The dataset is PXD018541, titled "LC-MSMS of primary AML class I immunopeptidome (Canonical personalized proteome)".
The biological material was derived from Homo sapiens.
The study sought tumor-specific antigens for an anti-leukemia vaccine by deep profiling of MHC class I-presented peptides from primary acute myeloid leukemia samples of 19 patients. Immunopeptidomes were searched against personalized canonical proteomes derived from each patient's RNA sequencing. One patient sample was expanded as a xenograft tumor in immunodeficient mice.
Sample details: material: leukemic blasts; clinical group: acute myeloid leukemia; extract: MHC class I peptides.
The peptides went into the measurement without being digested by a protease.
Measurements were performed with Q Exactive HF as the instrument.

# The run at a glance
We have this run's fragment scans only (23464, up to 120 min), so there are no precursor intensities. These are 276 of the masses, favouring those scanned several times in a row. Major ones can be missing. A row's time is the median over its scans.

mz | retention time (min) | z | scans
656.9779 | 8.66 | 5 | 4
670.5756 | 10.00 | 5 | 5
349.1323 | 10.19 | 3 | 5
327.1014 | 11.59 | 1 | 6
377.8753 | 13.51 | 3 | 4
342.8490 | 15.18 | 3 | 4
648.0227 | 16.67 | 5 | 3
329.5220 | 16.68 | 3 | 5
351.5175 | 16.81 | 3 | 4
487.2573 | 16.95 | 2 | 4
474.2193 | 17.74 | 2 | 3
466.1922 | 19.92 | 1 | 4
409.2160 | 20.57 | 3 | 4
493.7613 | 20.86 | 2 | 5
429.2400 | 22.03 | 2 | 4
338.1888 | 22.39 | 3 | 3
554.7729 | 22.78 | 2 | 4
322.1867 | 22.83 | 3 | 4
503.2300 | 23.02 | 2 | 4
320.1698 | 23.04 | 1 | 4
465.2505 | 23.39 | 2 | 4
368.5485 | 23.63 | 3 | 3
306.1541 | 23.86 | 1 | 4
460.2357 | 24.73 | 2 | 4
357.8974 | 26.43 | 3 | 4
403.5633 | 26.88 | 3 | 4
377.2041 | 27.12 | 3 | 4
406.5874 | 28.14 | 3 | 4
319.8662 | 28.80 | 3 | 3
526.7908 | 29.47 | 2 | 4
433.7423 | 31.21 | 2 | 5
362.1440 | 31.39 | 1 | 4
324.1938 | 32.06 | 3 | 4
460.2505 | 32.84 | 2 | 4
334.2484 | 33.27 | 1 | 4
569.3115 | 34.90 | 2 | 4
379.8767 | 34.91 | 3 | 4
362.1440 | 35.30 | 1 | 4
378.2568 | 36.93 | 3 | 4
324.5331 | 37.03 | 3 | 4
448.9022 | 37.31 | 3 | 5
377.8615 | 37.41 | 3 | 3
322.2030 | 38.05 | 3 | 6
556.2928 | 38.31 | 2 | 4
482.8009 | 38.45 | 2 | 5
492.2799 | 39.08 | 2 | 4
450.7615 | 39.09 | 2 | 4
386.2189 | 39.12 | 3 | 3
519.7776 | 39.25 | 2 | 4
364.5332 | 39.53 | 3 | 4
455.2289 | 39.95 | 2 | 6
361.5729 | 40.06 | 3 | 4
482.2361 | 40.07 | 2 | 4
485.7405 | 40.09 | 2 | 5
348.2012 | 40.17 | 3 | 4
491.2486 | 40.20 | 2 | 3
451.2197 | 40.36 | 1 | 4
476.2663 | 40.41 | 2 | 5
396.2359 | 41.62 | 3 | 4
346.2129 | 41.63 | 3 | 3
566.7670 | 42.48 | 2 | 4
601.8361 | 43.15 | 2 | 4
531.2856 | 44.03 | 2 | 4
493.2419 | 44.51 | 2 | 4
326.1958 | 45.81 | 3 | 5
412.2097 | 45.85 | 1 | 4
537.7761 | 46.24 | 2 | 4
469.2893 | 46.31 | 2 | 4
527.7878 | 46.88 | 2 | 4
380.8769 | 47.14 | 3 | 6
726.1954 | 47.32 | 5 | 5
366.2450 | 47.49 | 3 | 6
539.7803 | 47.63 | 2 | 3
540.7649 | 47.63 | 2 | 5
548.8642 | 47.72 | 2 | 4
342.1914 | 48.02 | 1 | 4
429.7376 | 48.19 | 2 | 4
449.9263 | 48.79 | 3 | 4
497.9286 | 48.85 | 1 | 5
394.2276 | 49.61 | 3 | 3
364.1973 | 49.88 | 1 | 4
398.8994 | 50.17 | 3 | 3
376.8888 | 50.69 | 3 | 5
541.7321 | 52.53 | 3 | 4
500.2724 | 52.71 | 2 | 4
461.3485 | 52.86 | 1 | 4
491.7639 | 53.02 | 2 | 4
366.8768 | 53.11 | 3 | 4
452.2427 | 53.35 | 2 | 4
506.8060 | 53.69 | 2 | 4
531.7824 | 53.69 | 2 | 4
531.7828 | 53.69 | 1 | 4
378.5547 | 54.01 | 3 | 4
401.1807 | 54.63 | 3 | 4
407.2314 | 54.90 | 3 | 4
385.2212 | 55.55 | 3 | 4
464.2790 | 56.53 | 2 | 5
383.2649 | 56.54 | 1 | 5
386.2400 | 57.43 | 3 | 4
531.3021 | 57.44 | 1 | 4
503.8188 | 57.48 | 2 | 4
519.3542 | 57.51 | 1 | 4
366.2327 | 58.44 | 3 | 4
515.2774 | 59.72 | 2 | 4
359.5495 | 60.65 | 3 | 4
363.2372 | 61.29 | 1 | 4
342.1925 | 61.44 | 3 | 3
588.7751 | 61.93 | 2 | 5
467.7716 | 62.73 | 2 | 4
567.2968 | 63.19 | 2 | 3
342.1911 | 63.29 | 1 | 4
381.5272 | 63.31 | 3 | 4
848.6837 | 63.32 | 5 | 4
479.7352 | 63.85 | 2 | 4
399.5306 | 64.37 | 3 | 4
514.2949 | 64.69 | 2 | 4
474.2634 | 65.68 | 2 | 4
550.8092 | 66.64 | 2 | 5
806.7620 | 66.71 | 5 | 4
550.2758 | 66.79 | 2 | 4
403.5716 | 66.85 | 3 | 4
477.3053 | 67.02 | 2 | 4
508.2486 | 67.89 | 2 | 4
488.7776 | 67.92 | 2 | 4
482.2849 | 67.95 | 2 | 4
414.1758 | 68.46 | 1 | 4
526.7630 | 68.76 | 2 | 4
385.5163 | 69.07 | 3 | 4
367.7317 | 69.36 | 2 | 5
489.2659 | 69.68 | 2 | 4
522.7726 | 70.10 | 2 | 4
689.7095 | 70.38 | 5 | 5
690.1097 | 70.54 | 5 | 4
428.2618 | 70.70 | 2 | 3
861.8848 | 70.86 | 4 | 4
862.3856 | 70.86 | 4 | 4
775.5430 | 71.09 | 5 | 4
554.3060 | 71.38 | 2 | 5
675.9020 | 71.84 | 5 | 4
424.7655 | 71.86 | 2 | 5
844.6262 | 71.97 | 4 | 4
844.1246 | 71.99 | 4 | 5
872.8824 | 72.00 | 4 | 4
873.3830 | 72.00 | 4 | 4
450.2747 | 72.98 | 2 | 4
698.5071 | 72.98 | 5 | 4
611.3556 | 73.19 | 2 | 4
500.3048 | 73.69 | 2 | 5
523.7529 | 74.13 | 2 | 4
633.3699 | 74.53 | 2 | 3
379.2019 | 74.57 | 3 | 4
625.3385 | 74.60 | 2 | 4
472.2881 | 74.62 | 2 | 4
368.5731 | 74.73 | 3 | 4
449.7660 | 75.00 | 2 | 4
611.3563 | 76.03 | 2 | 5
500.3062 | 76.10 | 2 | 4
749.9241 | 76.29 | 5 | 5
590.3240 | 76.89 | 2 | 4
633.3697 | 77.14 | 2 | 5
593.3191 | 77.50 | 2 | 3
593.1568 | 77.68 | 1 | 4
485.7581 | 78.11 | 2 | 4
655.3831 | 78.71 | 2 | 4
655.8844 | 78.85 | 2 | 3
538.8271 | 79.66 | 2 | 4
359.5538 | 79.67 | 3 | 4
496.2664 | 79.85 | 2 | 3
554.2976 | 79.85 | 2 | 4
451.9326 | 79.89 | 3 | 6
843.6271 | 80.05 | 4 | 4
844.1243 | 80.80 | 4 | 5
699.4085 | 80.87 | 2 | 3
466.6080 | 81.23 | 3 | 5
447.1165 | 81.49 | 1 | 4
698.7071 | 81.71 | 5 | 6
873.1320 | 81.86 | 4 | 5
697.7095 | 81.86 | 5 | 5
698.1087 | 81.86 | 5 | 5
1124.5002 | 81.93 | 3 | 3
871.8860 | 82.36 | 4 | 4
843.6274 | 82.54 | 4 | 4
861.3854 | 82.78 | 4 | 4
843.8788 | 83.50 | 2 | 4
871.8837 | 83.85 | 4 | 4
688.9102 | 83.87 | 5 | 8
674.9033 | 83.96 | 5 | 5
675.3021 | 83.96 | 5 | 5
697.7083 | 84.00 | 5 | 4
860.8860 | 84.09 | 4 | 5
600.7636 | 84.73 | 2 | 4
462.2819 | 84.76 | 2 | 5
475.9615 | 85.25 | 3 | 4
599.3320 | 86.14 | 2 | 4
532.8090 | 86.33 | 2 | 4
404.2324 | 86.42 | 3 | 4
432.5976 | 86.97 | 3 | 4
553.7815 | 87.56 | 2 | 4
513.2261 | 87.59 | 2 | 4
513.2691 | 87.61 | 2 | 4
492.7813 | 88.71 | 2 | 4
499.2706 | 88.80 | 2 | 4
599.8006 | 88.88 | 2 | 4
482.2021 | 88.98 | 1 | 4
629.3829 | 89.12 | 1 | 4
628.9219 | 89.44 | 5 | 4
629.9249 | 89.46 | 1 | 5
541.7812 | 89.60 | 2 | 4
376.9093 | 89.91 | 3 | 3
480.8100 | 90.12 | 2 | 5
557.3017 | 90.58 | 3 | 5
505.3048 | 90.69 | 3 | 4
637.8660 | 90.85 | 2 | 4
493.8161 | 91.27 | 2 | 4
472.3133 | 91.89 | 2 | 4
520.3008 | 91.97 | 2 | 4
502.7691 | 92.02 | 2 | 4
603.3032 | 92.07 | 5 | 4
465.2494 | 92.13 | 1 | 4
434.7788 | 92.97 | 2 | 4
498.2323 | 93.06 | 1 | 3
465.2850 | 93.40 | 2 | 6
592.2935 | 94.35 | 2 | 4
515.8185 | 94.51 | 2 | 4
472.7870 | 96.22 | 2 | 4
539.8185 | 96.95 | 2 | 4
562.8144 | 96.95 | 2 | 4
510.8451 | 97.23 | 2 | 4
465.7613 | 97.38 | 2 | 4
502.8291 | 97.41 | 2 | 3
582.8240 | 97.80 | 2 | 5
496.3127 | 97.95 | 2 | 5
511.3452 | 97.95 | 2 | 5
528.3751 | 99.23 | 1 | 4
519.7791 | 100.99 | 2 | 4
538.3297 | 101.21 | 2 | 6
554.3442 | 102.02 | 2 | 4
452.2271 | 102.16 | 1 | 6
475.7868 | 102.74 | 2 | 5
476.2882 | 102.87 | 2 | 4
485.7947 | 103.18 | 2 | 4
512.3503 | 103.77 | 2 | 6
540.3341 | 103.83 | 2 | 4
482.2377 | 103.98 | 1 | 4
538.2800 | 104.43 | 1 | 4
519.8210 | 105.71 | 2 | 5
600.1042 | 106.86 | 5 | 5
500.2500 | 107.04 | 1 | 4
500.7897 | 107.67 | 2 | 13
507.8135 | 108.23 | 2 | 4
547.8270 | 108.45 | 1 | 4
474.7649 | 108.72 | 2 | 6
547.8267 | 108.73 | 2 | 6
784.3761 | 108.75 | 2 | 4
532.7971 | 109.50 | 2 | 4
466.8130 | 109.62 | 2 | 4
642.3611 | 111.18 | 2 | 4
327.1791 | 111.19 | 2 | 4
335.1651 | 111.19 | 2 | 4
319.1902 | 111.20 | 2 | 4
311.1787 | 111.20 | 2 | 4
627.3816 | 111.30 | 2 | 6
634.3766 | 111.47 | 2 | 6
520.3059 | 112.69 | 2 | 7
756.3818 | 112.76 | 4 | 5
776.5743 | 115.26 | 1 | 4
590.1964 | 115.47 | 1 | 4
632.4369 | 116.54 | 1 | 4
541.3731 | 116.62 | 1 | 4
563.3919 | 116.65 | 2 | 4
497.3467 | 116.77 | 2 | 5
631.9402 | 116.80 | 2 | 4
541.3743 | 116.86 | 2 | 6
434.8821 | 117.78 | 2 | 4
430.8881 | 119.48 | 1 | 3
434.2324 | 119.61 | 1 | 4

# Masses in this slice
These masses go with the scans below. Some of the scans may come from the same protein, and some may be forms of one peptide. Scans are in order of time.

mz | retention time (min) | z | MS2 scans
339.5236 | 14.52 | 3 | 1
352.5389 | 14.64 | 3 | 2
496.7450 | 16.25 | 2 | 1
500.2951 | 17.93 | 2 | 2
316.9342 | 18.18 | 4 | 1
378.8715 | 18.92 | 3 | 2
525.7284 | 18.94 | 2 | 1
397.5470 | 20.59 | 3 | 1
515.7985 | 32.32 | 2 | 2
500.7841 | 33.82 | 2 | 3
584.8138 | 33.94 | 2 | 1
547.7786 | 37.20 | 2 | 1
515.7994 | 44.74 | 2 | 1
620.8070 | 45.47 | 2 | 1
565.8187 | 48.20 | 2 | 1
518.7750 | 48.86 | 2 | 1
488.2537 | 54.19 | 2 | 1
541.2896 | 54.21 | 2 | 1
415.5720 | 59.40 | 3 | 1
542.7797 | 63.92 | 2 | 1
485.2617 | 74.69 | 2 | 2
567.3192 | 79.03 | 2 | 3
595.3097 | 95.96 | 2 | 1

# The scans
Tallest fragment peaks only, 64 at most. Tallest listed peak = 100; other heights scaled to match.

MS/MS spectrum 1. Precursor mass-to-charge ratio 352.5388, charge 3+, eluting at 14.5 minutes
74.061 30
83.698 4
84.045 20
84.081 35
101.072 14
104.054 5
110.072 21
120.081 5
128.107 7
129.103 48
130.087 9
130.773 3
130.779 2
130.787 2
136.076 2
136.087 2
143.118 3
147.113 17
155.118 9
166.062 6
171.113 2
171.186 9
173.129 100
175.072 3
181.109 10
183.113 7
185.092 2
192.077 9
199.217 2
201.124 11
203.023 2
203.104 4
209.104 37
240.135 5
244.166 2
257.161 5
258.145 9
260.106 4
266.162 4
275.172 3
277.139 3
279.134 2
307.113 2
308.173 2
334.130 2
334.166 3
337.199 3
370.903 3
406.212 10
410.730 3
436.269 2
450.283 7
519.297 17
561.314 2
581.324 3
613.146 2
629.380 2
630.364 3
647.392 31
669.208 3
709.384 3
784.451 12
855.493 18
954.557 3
Interpreted peaks: 147.113 is y1, 74.061 is y1 2+, 275.172 is y2, 406.212 is y3, 519.297 is y4, 647.392 is y5, 784.451 is y6, 855.493 is y7, 954.557 is y8, 201.124 is b2, 129.103 is y1-H2O, 130.087 is y1-NH3, 257.161 is y2-H2O, 258.145 is y2-NH3, 630.364 is y5-NH3, 183.113 is b2-H2O, 173.129 is a2, 244.166 is a3, 143.118 is internal VA-CO, 171.113 is internal VA, 181.109 is internal AH-CO, 209.104 is internal AH, 260.106 is internal MQ, 266.162 is internal HK, 308.173 is internal VAH, 337.199 is internal AHK, 436.269 is internal VAHK, 450.283 is internal AHKI, 84.045 is Q-NH3 immonium, 84.081 is K-NH3 immonium, 101.072 is Q immonium, 104.054 is M immonium, 110.072 is H immonium
Likeliest peptide: TVAHKIMQK
Conf.: confident, 99%
From: Splicing factor 45 (RBM17, Q96I25)

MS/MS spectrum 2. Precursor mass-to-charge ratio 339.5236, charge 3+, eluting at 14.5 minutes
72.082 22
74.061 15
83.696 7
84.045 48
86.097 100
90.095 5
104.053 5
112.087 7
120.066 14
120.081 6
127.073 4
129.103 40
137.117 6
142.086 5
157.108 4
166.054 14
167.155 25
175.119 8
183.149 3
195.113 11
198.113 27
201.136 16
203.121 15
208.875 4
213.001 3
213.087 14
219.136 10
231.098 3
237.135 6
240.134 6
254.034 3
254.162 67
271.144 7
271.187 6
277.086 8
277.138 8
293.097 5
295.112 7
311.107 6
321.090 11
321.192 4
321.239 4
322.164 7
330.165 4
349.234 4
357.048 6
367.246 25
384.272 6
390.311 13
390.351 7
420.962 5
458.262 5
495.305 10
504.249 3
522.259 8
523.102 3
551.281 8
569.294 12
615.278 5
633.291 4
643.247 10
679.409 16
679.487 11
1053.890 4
Interpreted peaks: 166.054 is y1, 522.259 is y4, 254.162 is b2, 367.246 is b3, 495.305 is b4, 231.098 is y2-CH4SO, 277.086 is y2-H2O, 330.165 is y3-CH4SO, 458.262 is y4-CH4SO, 504.249 is y4-H2O, 633.291 is y5-NH3, 237.135 is b2-NH3, 349.234 is b3-H2O, 175.119 is b3-H2O 2+, 72.082 is V immonium, 84.045 is E-H2O immonium, 86.097 is L/I immonium, 104.053 is M immonium, 112.087 is R-NH3 immonium
Likeliest peptide: RPIQKVEM[Oxidation]
Conf.: fairly confident, 95%
From: Translocon-associated protein subunit alpha (SSR1, P43307)

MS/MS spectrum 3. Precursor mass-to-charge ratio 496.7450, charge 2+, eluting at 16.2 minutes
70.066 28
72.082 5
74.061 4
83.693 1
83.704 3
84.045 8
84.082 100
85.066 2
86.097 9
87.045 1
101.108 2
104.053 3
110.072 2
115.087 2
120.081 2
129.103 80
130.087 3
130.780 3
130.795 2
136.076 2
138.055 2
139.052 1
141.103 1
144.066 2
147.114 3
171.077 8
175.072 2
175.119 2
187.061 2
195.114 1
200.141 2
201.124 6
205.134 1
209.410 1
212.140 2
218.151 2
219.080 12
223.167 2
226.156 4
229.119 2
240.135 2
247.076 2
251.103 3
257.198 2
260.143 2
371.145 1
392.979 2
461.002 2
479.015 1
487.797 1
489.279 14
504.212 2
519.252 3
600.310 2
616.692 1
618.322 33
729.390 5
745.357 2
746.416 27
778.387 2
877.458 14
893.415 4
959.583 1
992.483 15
Interpreted peaks: 489.279 is y4, 618.322 is y5, 746.416 is y6, 877.458 is y7, 247.076 is b2, 504.212 is b4, 229.119 is y2-NH3, 600.310 is y5-H2O, 729.390 is y6-NH3, 219.080 is a2, 992.483 is precursor, 72.082 is V immonium, 84.045 is E-H2O immonium, 84.082 is K-NH3 immonium, 101.108 is K immonium, 104.053 is M immonium
Likeliest peptide: DMKESRQV
Conf.: confident, 99%
From: CST complex subunit STN1 (STN1, Q9H668)

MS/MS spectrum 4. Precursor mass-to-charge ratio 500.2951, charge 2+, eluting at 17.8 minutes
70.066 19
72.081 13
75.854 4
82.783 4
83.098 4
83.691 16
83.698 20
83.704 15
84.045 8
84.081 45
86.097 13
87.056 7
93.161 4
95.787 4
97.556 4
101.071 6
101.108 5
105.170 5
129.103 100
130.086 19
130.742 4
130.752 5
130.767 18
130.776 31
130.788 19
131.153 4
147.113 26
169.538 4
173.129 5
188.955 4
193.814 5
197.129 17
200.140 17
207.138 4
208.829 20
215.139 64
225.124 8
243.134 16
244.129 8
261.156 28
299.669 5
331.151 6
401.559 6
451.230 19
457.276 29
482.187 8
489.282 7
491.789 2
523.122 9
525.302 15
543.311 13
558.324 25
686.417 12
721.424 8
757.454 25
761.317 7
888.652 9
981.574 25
Interpreted peaks: 147.113 is y1, 261.156 is y2, 457.276 is y4, 558.324 is y5, 686.417 is y6, 757.454 is y7, 243.134 is b2, 543.311 is b5, 129.103 is y1-H2O, 130.086 is y1-NH3, 244.129 is y2-NH3, 225.124 is b2-H2O, 525.302 is b5-H2O, 721.424 is b7-H2O, 215.139 is a2, 197.129 is internal PV, 200.140 is internal AK, 70.066 is P immonium, 72.081 is V immonium, 84.045 is E-H2O immonium, 84.081 is K-NH3 immonium, 86.097 is L/I immonium, 87.056 is N immonium, 101.108 is K immonium
Likeliest peptide: ELAKTPVNK
Conf.: confident, 99%
From: DNA-dependent protein kinase catalytic subunit (PRKDC, P78527)

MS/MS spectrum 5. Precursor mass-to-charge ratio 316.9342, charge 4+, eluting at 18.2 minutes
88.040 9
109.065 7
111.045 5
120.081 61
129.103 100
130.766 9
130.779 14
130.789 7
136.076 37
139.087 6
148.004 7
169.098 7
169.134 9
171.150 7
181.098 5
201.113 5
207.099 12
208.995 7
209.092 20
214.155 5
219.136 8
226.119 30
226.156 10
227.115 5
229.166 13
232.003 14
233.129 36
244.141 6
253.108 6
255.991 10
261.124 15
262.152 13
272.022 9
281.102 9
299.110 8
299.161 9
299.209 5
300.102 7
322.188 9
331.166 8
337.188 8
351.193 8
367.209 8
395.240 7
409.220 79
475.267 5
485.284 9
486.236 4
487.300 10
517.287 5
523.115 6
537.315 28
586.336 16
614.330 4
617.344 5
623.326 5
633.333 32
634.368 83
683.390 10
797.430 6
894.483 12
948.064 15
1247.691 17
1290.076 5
Interpreted peaks: 322.188 is y2, 409.220 is y3, 537.315 is y4, 634.368 is y5, 797.430 is y6, 894.483 is y7, 617.344 is y5-NH3, 226.119 is b2-NH3, 614.330 is b5-NH3, 120.081 is F immonium, 136.076 is Y immonium
Likeliest peptide: KNKPYPKSRF
Conf.: confident, 99%
From: Ribosomal protein uL16-like (RPL10L, Q96L21) (or a close relative)

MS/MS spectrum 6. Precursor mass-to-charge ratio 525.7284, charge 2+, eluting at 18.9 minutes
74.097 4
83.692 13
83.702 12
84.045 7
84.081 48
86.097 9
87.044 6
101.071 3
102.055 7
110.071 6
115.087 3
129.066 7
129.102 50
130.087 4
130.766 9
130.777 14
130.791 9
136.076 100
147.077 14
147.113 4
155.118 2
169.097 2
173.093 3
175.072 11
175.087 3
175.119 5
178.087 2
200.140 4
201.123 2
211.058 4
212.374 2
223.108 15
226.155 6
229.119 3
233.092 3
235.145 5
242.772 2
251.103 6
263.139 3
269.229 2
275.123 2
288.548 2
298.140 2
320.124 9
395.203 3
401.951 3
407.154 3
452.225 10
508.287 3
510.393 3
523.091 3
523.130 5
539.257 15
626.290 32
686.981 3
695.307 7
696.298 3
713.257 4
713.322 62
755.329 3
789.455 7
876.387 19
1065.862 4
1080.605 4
Interpreted peaks: 175.119 is y1, 395.203 is y3, 452.225 is y4, 539.257 is y5, 626.290 is y6, 713.322 is y7, 876.387 is y8, 175.072 is b2, 695.307 is y7-H2O, 696.298 is y7-NH3, 320.124 is b3-H2O, 407.154 is b4-H2O, 147.077 is a2, 223.108 is internal SY-CO, 233.092 is internal SY-H2O, 251.103 is internal SY, 136.076 is Y immonium
Likeliest peptide: SSYSSSGYGR
Conf.: confident, 99%
From: Plectin (PLEC, Q15149)

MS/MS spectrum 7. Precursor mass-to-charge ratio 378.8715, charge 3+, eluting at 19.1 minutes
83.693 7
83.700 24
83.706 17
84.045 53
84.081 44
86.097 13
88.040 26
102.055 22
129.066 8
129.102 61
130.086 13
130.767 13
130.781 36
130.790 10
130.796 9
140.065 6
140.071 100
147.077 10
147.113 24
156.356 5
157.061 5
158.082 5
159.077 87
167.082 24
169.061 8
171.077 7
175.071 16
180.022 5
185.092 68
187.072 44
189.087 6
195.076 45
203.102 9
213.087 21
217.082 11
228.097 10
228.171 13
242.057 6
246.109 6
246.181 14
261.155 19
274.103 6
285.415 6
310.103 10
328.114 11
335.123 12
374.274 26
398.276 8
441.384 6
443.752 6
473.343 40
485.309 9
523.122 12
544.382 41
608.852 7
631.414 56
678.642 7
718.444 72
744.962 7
Interpreted peaks: 147.113 is y1, 246.181 is y2, 374.274 is y3, 473.343 is y4, 544.382 is y5, 631.414 is y6, 718.444 is y7, 129.102 is y1-H2O, 130.086 is y1-NH3, 228.171 is y2-H2O, 443.752 is y9-H2O 2+, 213.087 is b2-H2O, 328.114 is b3-H2O, 102.055 is a1, 203.102 is a2, 228.097 is internal ASS-H2O, 246.109 is internal ASS, 274.103 is internal DAS, 398.276 is internal AVKV, 84.045 is E-H2O immonium, 84.081 is K-NH3 immonium, 88.040 is D immonium
Likeliest peptide: ETDASSAVKVK
Conf.: confident, 99%
From: TAR DNA-binding protein 43 (TARDBP, Q13148)

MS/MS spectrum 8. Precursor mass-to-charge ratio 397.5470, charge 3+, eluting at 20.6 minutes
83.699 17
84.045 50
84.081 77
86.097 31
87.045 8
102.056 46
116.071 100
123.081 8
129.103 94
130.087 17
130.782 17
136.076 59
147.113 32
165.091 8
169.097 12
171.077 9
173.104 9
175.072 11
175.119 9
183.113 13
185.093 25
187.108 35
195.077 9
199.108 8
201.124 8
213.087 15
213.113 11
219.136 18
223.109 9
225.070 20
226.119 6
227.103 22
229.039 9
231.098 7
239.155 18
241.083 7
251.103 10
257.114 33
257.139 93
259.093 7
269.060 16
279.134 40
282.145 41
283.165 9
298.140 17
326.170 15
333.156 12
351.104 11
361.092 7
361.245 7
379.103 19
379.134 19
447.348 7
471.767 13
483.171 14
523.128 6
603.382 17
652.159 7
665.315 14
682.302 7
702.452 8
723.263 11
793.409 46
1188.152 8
Interpreted peaks: 147.113 is y1, 361.245 is y3, 603.382 is y5, 702.452 is y6, 231.098 is b2, 129.103 is y1-H2O, 130.087 is y1-NH3, 471.767 is y8-H2O 2+, 213.087 is b2-H2O, 102.056 is a1, 84.045 is E-H2O immonium, 84.081 is K-NH3 immonium, 86.097 is L/I immonium
Likeliest peptide: ETEEVNKTLK
Conf.: fairly confident, 90%
From: Rho GTPase-activating protein 4 (ARHGAP4, P98171)

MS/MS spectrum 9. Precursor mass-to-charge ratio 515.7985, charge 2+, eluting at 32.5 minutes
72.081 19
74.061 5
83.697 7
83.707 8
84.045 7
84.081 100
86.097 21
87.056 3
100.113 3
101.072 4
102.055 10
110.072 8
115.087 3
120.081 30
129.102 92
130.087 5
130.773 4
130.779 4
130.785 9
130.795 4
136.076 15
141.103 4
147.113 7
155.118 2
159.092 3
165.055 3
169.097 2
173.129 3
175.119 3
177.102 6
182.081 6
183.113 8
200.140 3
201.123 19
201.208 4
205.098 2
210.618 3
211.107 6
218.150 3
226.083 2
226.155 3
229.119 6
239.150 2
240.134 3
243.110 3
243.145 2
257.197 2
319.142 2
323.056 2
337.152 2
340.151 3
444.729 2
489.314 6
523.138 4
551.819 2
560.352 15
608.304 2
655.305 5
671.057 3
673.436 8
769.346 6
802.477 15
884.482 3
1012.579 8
Interpreted peaks: 147.113 is y1, 489.314 is y4, 560.352 is y5, 673.436 is y6, 802.477 is y7, 229.119 is b2, 884.482 is b8, 129.102 is y1-H2O, 130.087 is y1-NH3, 211.107 is b2-H2O, 340.151 is b3-H2O, 102.055 is a1, 201.123 is a2, 72.081 is V immonium, 84.045 is E-H2O immonium, 84.081 is K-NH3 immonium, 86.097 is L/I immonium
Likeliest peptide: EVELASRVK
Conf.: confident, 99%
From: Plectin (PLEC, Q15149)

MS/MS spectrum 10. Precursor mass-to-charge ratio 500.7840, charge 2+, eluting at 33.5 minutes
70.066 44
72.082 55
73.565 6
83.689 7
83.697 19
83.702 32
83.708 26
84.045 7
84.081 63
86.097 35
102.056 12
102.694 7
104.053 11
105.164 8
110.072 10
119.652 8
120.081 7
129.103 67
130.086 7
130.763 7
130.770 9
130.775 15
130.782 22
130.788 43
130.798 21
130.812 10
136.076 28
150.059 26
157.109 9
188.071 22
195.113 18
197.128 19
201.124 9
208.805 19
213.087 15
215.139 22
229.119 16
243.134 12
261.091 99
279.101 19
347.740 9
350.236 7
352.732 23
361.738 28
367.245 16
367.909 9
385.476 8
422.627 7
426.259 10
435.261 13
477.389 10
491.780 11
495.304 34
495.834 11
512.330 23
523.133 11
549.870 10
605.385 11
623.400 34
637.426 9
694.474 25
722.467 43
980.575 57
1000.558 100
Relative to scan 2, the neutral mass is about 16.00 Da lighter. Recurring here: that scan's b3 and b4. Shifted by that mass: scan 2's y1 to 150.059.
Interpreted peaks: 150.059 is y1, 279.101 is y2, 367.245 is b3, 495.304 is b4, 623.400 is b5, 722.467 is b6, 361.738 is b6 2+, 426.259 is b7 2+, 261.091 is y2-H2O, 605.385 is b5-H2O, 352.732 is b6-H2O 2+, 694.474 is a6, 491.780 is precursor-H2O 2+, 1000.558 is precursor, 70.066 is P immonium, 72.082 is V immonium, 84.045 is E-H2O immonium, 84.081 is K-NH3 immonium, 86.097 is L/I immonium, 102.056 is E immonium, 104.053 is M immonium
Likeliest peptide: RPIQKVEM
Conf.: confident, 98%
From: Translocon-associated protein subunit alpha (SSR1, P43307)

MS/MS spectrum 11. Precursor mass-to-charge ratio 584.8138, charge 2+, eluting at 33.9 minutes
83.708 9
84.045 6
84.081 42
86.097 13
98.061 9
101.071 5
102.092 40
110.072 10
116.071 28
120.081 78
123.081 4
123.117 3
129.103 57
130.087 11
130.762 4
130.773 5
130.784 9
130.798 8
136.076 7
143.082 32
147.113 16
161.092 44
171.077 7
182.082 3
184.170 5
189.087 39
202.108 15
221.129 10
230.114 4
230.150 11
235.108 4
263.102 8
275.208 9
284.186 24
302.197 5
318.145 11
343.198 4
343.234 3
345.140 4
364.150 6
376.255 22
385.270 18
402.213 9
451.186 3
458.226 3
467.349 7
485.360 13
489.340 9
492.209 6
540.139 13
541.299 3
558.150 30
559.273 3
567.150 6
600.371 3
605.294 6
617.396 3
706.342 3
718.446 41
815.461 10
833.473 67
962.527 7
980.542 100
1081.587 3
Interpreted peaks: 147.113 is y1, 275.208 is y2, 376.255 is y3, 489.340 is y4, 617.396 is y5, 718.446 is y6, 833.473 is y7, 980.542 is y8, 1081.587 is y9, 541.299 is y9 2+, 189.087 is b2, 451.186 is b4, 129.103 is y1-H2O, 130.087 is y1-NH3, 600.371 is y5-NH3, 815.461 is y7-H2O, 962.527 is y8-H2O, 171.077 is b2-H2O, 318.145 is b3-H2O, 161.092 is a2, 230.114 is internal TQ, 230.150 is internal TK, 235.108 is internal FD-CO, 263.102 is internal FD, 343.198 is internal TQI, 343.234 is internal ITK, 345.140 is internal DTQ, 364.150 is internal TFD, 458.226 is internal DTQI, 492.209 is internal FDTQ, 84.045 is Q-NH3 immonium, 84.081 is K-NH3 immonium, 86.097 is L/I immonium, 101.071 is Q immonium, 120.081 is F immonium
Likeliest peptide: STFDTQITKK
Conf.: confident, 99%
From: DNA-dependent protein kinase catalytic subunit (PRKDC, P78527)

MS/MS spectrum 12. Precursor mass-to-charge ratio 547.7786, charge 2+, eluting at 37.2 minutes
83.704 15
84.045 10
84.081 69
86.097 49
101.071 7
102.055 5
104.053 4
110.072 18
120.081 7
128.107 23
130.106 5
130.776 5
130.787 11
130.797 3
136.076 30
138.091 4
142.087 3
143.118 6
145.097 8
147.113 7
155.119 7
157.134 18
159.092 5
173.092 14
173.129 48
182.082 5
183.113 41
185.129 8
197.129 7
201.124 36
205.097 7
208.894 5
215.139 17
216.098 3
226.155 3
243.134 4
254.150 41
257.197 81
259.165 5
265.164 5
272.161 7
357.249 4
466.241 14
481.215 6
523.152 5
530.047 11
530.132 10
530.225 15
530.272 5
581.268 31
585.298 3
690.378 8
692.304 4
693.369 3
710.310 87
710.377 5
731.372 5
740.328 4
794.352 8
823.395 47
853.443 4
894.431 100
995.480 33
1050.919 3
Interpreted peaks: 182.082 is y1, 466.241 is y3, 581.268 is y4, 710.310 is y5, 823.395 is y6, 894.431 is y7, 995.480 is y8, 201.124 is b2, 272.161 is b3, 692.304 is y5-H2O, 183.113 is b2-H2O, 254.150 is b3-H2O, 173.129 is a2, 145.097 is internal TA-CO, 157.134 is internal AI-CO, 173.092 is internal TA, 185.129 is internal AI, 215.139 is internal IE-CO, 243.134 is internal IE, 84.045 is E-H2O immonium, 86.097 is L/I immonium, 101.071 is Q immonium, 102.055 is E immonium, 136.076 is Y immonium
Likeliest peptide: VTAIEDRQY
Conf.: confident, 99%
From: Protein arginine N-methyltransferase 1 (PRMT1, Q99873)

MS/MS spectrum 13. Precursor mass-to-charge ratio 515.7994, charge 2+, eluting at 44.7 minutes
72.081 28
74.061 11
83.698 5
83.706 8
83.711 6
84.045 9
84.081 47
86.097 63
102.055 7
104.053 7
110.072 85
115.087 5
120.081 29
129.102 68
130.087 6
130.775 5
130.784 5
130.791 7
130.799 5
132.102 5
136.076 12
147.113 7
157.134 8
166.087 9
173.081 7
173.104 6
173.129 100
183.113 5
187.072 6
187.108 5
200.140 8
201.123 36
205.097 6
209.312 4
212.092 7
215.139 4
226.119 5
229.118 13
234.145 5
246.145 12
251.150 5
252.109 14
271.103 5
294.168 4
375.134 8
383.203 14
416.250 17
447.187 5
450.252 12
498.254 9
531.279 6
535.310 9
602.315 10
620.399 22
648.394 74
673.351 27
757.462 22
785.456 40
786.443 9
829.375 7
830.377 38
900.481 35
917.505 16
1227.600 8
Interpreted peaks: 132.102 is y1, 246.145 is y2, 383.203 is y3, 294.168 is b2, 535.310 is b5, 648.394 is b6, 785.456 is b7, 450.252 is b8 2+, 229.118 is y2-NH3, 620.399 is a6, 757.462 is a7, 86.097 is L/I immonium, 110.072 is H immonium
Likeliest peptide: HRAGLLHNI
Conf.: fairly confident, 90%
From: DNA-dependent protein kinase catalytic subunit (PRKDC, P78527)

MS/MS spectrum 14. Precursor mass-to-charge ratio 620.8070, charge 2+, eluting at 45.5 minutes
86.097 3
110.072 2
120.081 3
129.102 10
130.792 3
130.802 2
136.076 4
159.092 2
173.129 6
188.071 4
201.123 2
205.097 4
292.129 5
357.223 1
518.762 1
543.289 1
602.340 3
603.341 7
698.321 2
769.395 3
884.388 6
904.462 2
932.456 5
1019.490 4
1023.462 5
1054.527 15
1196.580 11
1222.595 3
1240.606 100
Interpreted peaks: 205.097 is y1, 292.129 is y2, 698.321 is y5, 884.388 is y7, 201.123 is b2, 357.223 is b3, 543.289 is b5, 518.762 is b9 2+, 1023.462 is y8-NH3, 769.395 is b7-NH3, 932.456 is b8-NH3, 1019.490 is b9-NH3, 173.129 is a2, 1240.606 is precursor, 136.076 is Y immonium, 159.092 is W immonium
Likeliest peptide: TVRGERSYSW
Conf.: confident, 99%
From: Microtubule-associated protein RP/EB family member 2 (MAPRE2, Q15555)

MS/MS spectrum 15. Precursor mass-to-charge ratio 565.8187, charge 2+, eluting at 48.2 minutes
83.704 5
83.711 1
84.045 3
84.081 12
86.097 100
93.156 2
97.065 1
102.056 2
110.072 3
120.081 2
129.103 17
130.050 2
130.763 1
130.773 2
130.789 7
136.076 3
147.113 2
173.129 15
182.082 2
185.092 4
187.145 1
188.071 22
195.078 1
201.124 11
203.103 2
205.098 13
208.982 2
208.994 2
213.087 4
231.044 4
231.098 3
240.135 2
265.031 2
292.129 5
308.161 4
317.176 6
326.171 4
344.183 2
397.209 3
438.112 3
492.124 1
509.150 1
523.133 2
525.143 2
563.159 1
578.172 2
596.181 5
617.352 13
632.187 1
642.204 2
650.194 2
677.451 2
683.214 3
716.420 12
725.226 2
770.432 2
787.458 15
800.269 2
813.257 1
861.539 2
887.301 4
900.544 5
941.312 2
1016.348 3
Interpreted peaks: 147.113 is y1, 617.352 is y4, 716.420 is y5, 787.458 is y6, 900.544 is y7, 231.098 is b2, 344.183 is b3, 129.103 is y1-H2O, 770.432 is y6-NH3, 213.087 is b2-H2O, 326.171 is b3-H2O, 397.209 is b4-H2O, 102.056 is a1, 203.103 is a2, 84.045 is E-H2O immonium, 84.081 is K-NH3 immonium, 86.097 is L/I immonium
Likeliest peptide: ETIAVWRQK
Conf.: confident, 99%
From: Probable E3 ubiquitin-protein ligase HERC3 (HERC3, Q15034)

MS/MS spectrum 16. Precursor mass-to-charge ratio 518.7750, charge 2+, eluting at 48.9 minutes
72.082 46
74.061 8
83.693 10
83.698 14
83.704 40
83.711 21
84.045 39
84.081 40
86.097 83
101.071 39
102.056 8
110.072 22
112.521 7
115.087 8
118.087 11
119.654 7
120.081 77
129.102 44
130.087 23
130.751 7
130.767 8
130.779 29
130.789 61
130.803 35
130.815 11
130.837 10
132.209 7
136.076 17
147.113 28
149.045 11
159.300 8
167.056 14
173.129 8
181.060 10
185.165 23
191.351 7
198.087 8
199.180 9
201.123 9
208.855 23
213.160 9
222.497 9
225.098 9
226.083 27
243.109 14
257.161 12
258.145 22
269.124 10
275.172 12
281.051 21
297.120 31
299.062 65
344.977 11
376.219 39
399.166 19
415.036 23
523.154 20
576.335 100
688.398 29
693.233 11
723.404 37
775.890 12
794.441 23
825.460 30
Interpreted peaks: 147.113 is y1, 275.172 is y2, 376.219 is y3, 576.335 is y5, 723.404 is y6, 794.441 is y7, 243.109 is b2, 129.102 is y1-H2O, 130.087 is y1-NH3, 257.161 is y2-H2O, 258.145 is y2-NH3, 225.098 is b2-H2O, 226.083 is b2-NH3, 297.120 is b3-NH3, 101.071 is a1, 74.061 is T immonium, 84.045 is Q-NH3 immonium, 84.081 is K-NH3 immonium, 86.097 is L/I immonium, 120.081 is F immonium
Likeliest peptide: QNAFSLTQK
Conf.: confident, 99%
From: General transcription factor IIH subunit 5 (GTF2H5, Q6ZYL4)

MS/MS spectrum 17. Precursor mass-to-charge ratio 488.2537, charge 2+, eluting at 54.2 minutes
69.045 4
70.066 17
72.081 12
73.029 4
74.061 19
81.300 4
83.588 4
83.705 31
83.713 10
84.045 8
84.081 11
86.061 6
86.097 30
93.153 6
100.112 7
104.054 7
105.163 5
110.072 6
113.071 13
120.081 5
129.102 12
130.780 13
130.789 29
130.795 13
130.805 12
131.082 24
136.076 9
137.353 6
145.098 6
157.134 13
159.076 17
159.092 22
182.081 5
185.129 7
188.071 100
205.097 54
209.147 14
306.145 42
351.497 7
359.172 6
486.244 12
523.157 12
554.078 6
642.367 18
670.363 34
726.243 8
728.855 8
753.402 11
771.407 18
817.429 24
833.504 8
Interpreted peaks: 205.097 is y1, 306.145 is y2, 817.429 is y7, 159.076 is b2, 486.244 is b5, 670.363 is b7, 771.407 is b8, 359.172 is y3-H2O, 753.402 is b8-H2O, 131.082 is a2, 642.367 is a7, 74.061 is T immonium, 86.097 is L/I immonium, 159.092 is W immonium
Likeliest peptide: GTGNRIATW
Conf.: confident, 99%
From: Prolyl 4-hydroxylase subunit alpha-1 (P4HA1, P13674)

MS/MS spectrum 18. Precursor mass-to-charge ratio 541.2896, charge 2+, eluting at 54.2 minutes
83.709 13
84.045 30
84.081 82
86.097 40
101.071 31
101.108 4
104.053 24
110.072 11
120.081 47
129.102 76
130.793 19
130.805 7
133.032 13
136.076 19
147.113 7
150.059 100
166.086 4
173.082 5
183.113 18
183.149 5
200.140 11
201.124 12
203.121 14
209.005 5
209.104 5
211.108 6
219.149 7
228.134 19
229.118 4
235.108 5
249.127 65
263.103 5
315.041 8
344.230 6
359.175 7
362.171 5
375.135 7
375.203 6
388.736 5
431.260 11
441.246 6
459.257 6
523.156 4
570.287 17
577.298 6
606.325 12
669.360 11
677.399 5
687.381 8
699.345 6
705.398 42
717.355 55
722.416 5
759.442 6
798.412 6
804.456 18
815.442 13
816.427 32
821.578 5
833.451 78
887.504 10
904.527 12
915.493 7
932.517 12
Interpreted peaks: 150.059 is y1, 249.127 is y2, 344.230 is b3, 459.257 is b4, 606.325 is b5, 705.398 is b6, 833.451 is b7, 932.517 is b8, 359.175 is y3-H2O, 441.246 is b4-H2O, 687.381 is b6-H2O, 815.442 is b7-H2O, 816.427 is b7-NH3, 915.493 is b8-NH3, 101.108 is a1, 431.260 is a4, 677.399 is a6, 904.527 is a8, 200.140 is internal VQ-CO, 228.134 is internal VQ, 235.108 is internal DF-CO, 263.103 is internal DF, 362.171 is internal DFV, 375.203 is internal FVQ, 84.045 is Q-NH3 immonium, 84.081 is K-NH3 immonium, 101.071 is Q immonium, 104.053 is M immonium, 120.081 is F immonium
Likeliest peptide: KSKDFVQVM
Conf.: confident, 99%
From: DNA-dependent protein kinase catalytic subunit (PRKDC, P78527)

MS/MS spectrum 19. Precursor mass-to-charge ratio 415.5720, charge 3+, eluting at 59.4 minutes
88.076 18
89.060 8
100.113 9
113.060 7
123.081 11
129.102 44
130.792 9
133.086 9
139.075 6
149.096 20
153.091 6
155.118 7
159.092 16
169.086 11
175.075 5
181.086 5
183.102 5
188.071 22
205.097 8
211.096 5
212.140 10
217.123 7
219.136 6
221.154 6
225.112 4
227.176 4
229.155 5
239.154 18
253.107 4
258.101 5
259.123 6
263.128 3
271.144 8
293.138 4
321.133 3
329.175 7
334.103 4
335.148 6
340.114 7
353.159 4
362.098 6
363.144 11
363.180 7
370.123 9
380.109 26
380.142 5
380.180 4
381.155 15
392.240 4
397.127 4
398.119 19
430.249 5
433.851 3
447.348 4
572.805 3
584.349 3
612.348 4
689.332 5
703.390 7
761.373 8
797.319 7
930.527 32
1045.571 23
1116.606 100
Interpreted peaks: 205.097 is y1, 703.390 is y6, 430.249 is y7 2+, 1045.571 is y8, 1116.606 is y9, 159.092 is W immonium
Likeliest peptide: KAWRGTLARW
Conf.: confident, 99%
From: Unconventional myosin-Ig (MYO1G, B0I1T2)

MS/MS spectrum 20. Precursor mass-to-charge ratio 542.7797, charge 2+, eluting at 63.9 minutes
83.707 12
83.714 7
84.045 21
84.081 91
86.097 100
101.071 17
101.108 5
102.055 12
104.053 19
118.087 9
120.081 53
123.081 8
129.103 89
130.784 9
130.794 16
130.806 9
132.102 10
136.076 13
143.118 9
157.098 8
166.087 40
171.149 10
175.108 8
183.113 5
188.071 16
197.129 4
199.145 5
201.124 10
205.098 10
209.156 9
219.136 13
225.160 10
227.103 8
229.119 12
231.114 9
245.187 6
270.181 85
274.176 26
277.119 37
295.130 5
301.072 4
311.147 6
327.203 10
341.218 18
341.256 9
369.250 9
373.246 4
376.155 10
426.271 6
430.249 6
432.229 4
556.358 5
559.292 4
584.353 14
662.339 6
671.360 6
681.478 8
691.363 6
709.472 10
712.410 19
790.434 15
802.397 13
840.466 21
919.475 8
Interpreted peaks: 166.087 is y1, 295.130 is y2, 691.363 is b6, 790.434 is b7, 919.475 is b8, 277.119 is y2-H2O, 101.108 is a1, 84.045 is E-H2O immonium, 84.081 is K-NH3 immonium, 102.055 is E immonium, 104.053 is M immonium, 120.081 is F immonium
Likeliest peptide: KTMKAMVEF
Conf.: fairly confident, 90%
From: E3 ubiquitin-protein ligase MYCBP2 (MYCBP2, O75592)

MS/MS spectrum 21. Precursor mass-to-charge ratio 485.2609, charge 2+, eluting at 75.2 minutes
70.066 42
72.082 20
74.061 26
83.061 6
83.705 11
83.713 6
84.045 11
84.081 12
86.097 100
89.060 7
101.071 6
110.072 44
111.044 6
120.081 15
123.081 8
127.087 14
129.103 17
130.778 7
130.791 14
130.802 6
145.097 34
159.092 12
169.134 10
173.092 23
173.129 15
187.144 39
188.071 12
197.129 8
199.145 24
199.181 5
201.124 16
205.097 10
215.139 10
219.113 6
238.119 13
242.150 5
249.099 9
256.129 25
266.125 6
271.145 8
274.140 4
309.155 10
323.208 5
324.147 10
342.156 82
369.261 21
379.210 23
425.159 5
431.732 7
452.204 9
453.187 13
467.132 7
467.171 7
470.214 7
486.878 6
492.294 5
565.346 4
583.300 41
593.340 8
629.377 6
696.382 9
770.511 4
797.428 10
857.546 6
Interpreted peaks: 205.097 is y1, 342.156 is y2, 470.214 is y3, 583.300 is y4, 696.382 is y5, 797.428 is y6, 173.092 is b2, 274.140 is b3, 324.147 is y2-H2O, 452.204 is y3-H2O, 453.187 is y3-NH3, 256.129 is b3-H2O, 145.097 is a2, 187.144 is internal TI-CO, 197.129 is internal TI-H2O, 215.139 is internal TI, 242.150 is internal LQ, 266.125 is internal QH, 379.210 is internal LQH, 492.294 is internal ILQH, 74.061 is T immonium, 84.045 is Q-NH3 immonium, 86.097 is L/I immonium, 101.071 is Q immonium, 110.072 is H immonium, 159.092 is W immonium
Likeliest peptide: ATTILQHW
Conf.: confident, 99%
From: DNA-dependent protein kinase catalytic subunit (PRKDC, P78527)

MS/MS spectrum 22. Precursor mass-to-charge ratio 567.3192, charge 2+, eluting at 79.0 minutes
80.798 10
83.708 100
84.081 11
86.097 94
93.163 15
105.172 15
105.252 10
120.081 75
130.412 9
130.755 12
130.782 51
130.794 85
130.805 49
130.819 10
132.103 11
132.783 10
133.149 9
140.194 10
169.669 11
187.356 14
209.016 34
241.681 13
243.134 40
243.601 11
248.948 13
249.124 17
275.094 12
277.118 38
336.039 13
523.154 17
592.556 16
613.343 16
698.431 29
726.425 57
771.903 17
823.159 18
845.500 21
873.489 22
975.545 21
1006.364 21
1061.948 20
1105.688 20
Interpreted peaks: none made
Likeliest peptide: unassigned

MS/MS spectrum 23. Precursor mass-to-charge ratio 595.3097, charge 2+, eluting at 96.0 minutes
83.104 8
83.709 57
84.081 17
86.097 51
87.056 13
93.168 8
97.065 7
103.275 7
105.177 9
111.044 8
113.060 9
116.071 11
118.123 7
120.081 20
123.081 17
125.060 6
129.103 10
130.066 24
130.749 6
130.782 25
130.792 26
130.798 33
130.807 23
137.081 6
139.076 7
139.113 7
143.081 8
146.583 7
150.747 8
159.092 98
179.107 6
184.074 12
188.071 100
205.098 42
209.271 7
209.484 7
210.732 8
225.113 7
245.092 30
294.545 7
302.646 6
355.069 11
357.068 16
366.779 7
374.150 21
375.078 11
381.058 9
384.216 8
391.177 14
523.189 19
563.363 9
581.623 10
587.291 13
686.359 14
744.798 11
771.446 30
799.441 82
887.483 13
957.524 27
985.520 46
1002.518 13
Interpreted peaks: 205.098 is y1, 391.177 is y2, 887.483 is y6, 587.291 is b5, 686.359 is b6, 799.441 is b7, 985.520 is b8, 771.446 is a7, 957.524 is a8, 86.097 is L/I immonium, 87.056 is N immonium, 159.092 is W immonium
Likeliest peptide: STNQRVLWW
Conf.: confident, 99%
From: Transmembrane emp24 domain-containing protein 4 (TMED4, Q7Z7H5) (or a close relative)

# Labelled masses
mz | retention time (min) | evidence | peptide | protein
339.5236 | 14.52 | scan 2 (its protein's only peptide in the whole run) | RPIQKVEM[Oxidation] | SSR1 (rests on one peptide)
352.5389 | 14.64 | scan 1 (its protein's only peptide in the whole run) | TVAHKIMQK | RBM17 (rests on one peptide)
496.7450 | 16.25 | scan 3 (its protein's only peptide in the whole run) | DMKESRQV | STN1 (rests on one peptide)
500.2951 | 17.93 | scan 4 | ELAKTPVNK | PRKDC
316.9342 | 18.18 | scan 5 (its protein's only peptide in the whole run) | KNKPYPKSRF | RPL10L (or a close relative) (rests on one peptide)
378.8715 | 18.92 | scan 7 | ETDASSAVKVK | TARDBP
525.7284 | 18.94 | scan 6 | SSYSSSGYGR | PLEC
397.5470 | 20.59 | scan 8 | ETEEVNKTLK | ARHGAP4
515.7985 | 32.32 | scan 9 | EVELASRVK | PLEC
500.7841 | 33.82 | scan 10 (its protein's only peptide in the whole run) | RPIQKVEM | SSR1 (rests on one peptide)
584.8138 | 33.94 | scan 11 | STFDTQITKK | PRKDC
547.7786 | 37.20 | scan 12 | VTAIEDRQY | PRMT1
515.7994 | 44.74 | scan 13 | HRAGLLHNI | PRKDC
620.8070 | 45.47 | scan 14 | TVRGERSYSW | MAPRE2
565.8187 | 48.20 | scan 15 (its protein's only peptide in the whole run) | ETIAVWRQK | HERC3 (rests on one peptide)
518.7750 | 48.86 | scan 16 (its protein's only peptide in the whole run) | QNAFSLTQK | GTF2H5 (rests on one peptide)
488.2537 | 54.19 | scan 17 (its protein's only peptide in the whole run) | GTGNRIATW | P4HA1 (rests on one peptide)
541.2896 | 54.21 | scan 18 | KSKDFVQVM | PRKDC
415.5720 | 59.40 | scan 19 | KAWRGTLARW | MYO1G
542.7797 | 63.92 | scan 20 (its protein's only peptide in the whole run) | KTMKAMVEF | MYCBP2 (rests on one peptide)
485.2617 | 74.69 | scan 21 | ATTILQHW | PRKDC
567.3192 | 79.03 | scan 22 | unlabelled | -
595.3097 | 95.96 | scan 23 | STNQRVLWW | TMED4 (or a close relative)

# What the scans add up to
- Scans 4, 11, 13, 18 and 21: 5 peptides of DNA-dependent protein kinase catalytic subunit (PRKDC, P78527). These scans cover residues 1459-1467, 1619-1626, 1861-1870, 2416-2424 and 3595-3603 of its 4128 residues.
- Scans 6 and 9: 2 peptides of Plectin (PLEC, Q15149). These scans cover residues 1651-1659 and 4657-4666 of its 4684 residues.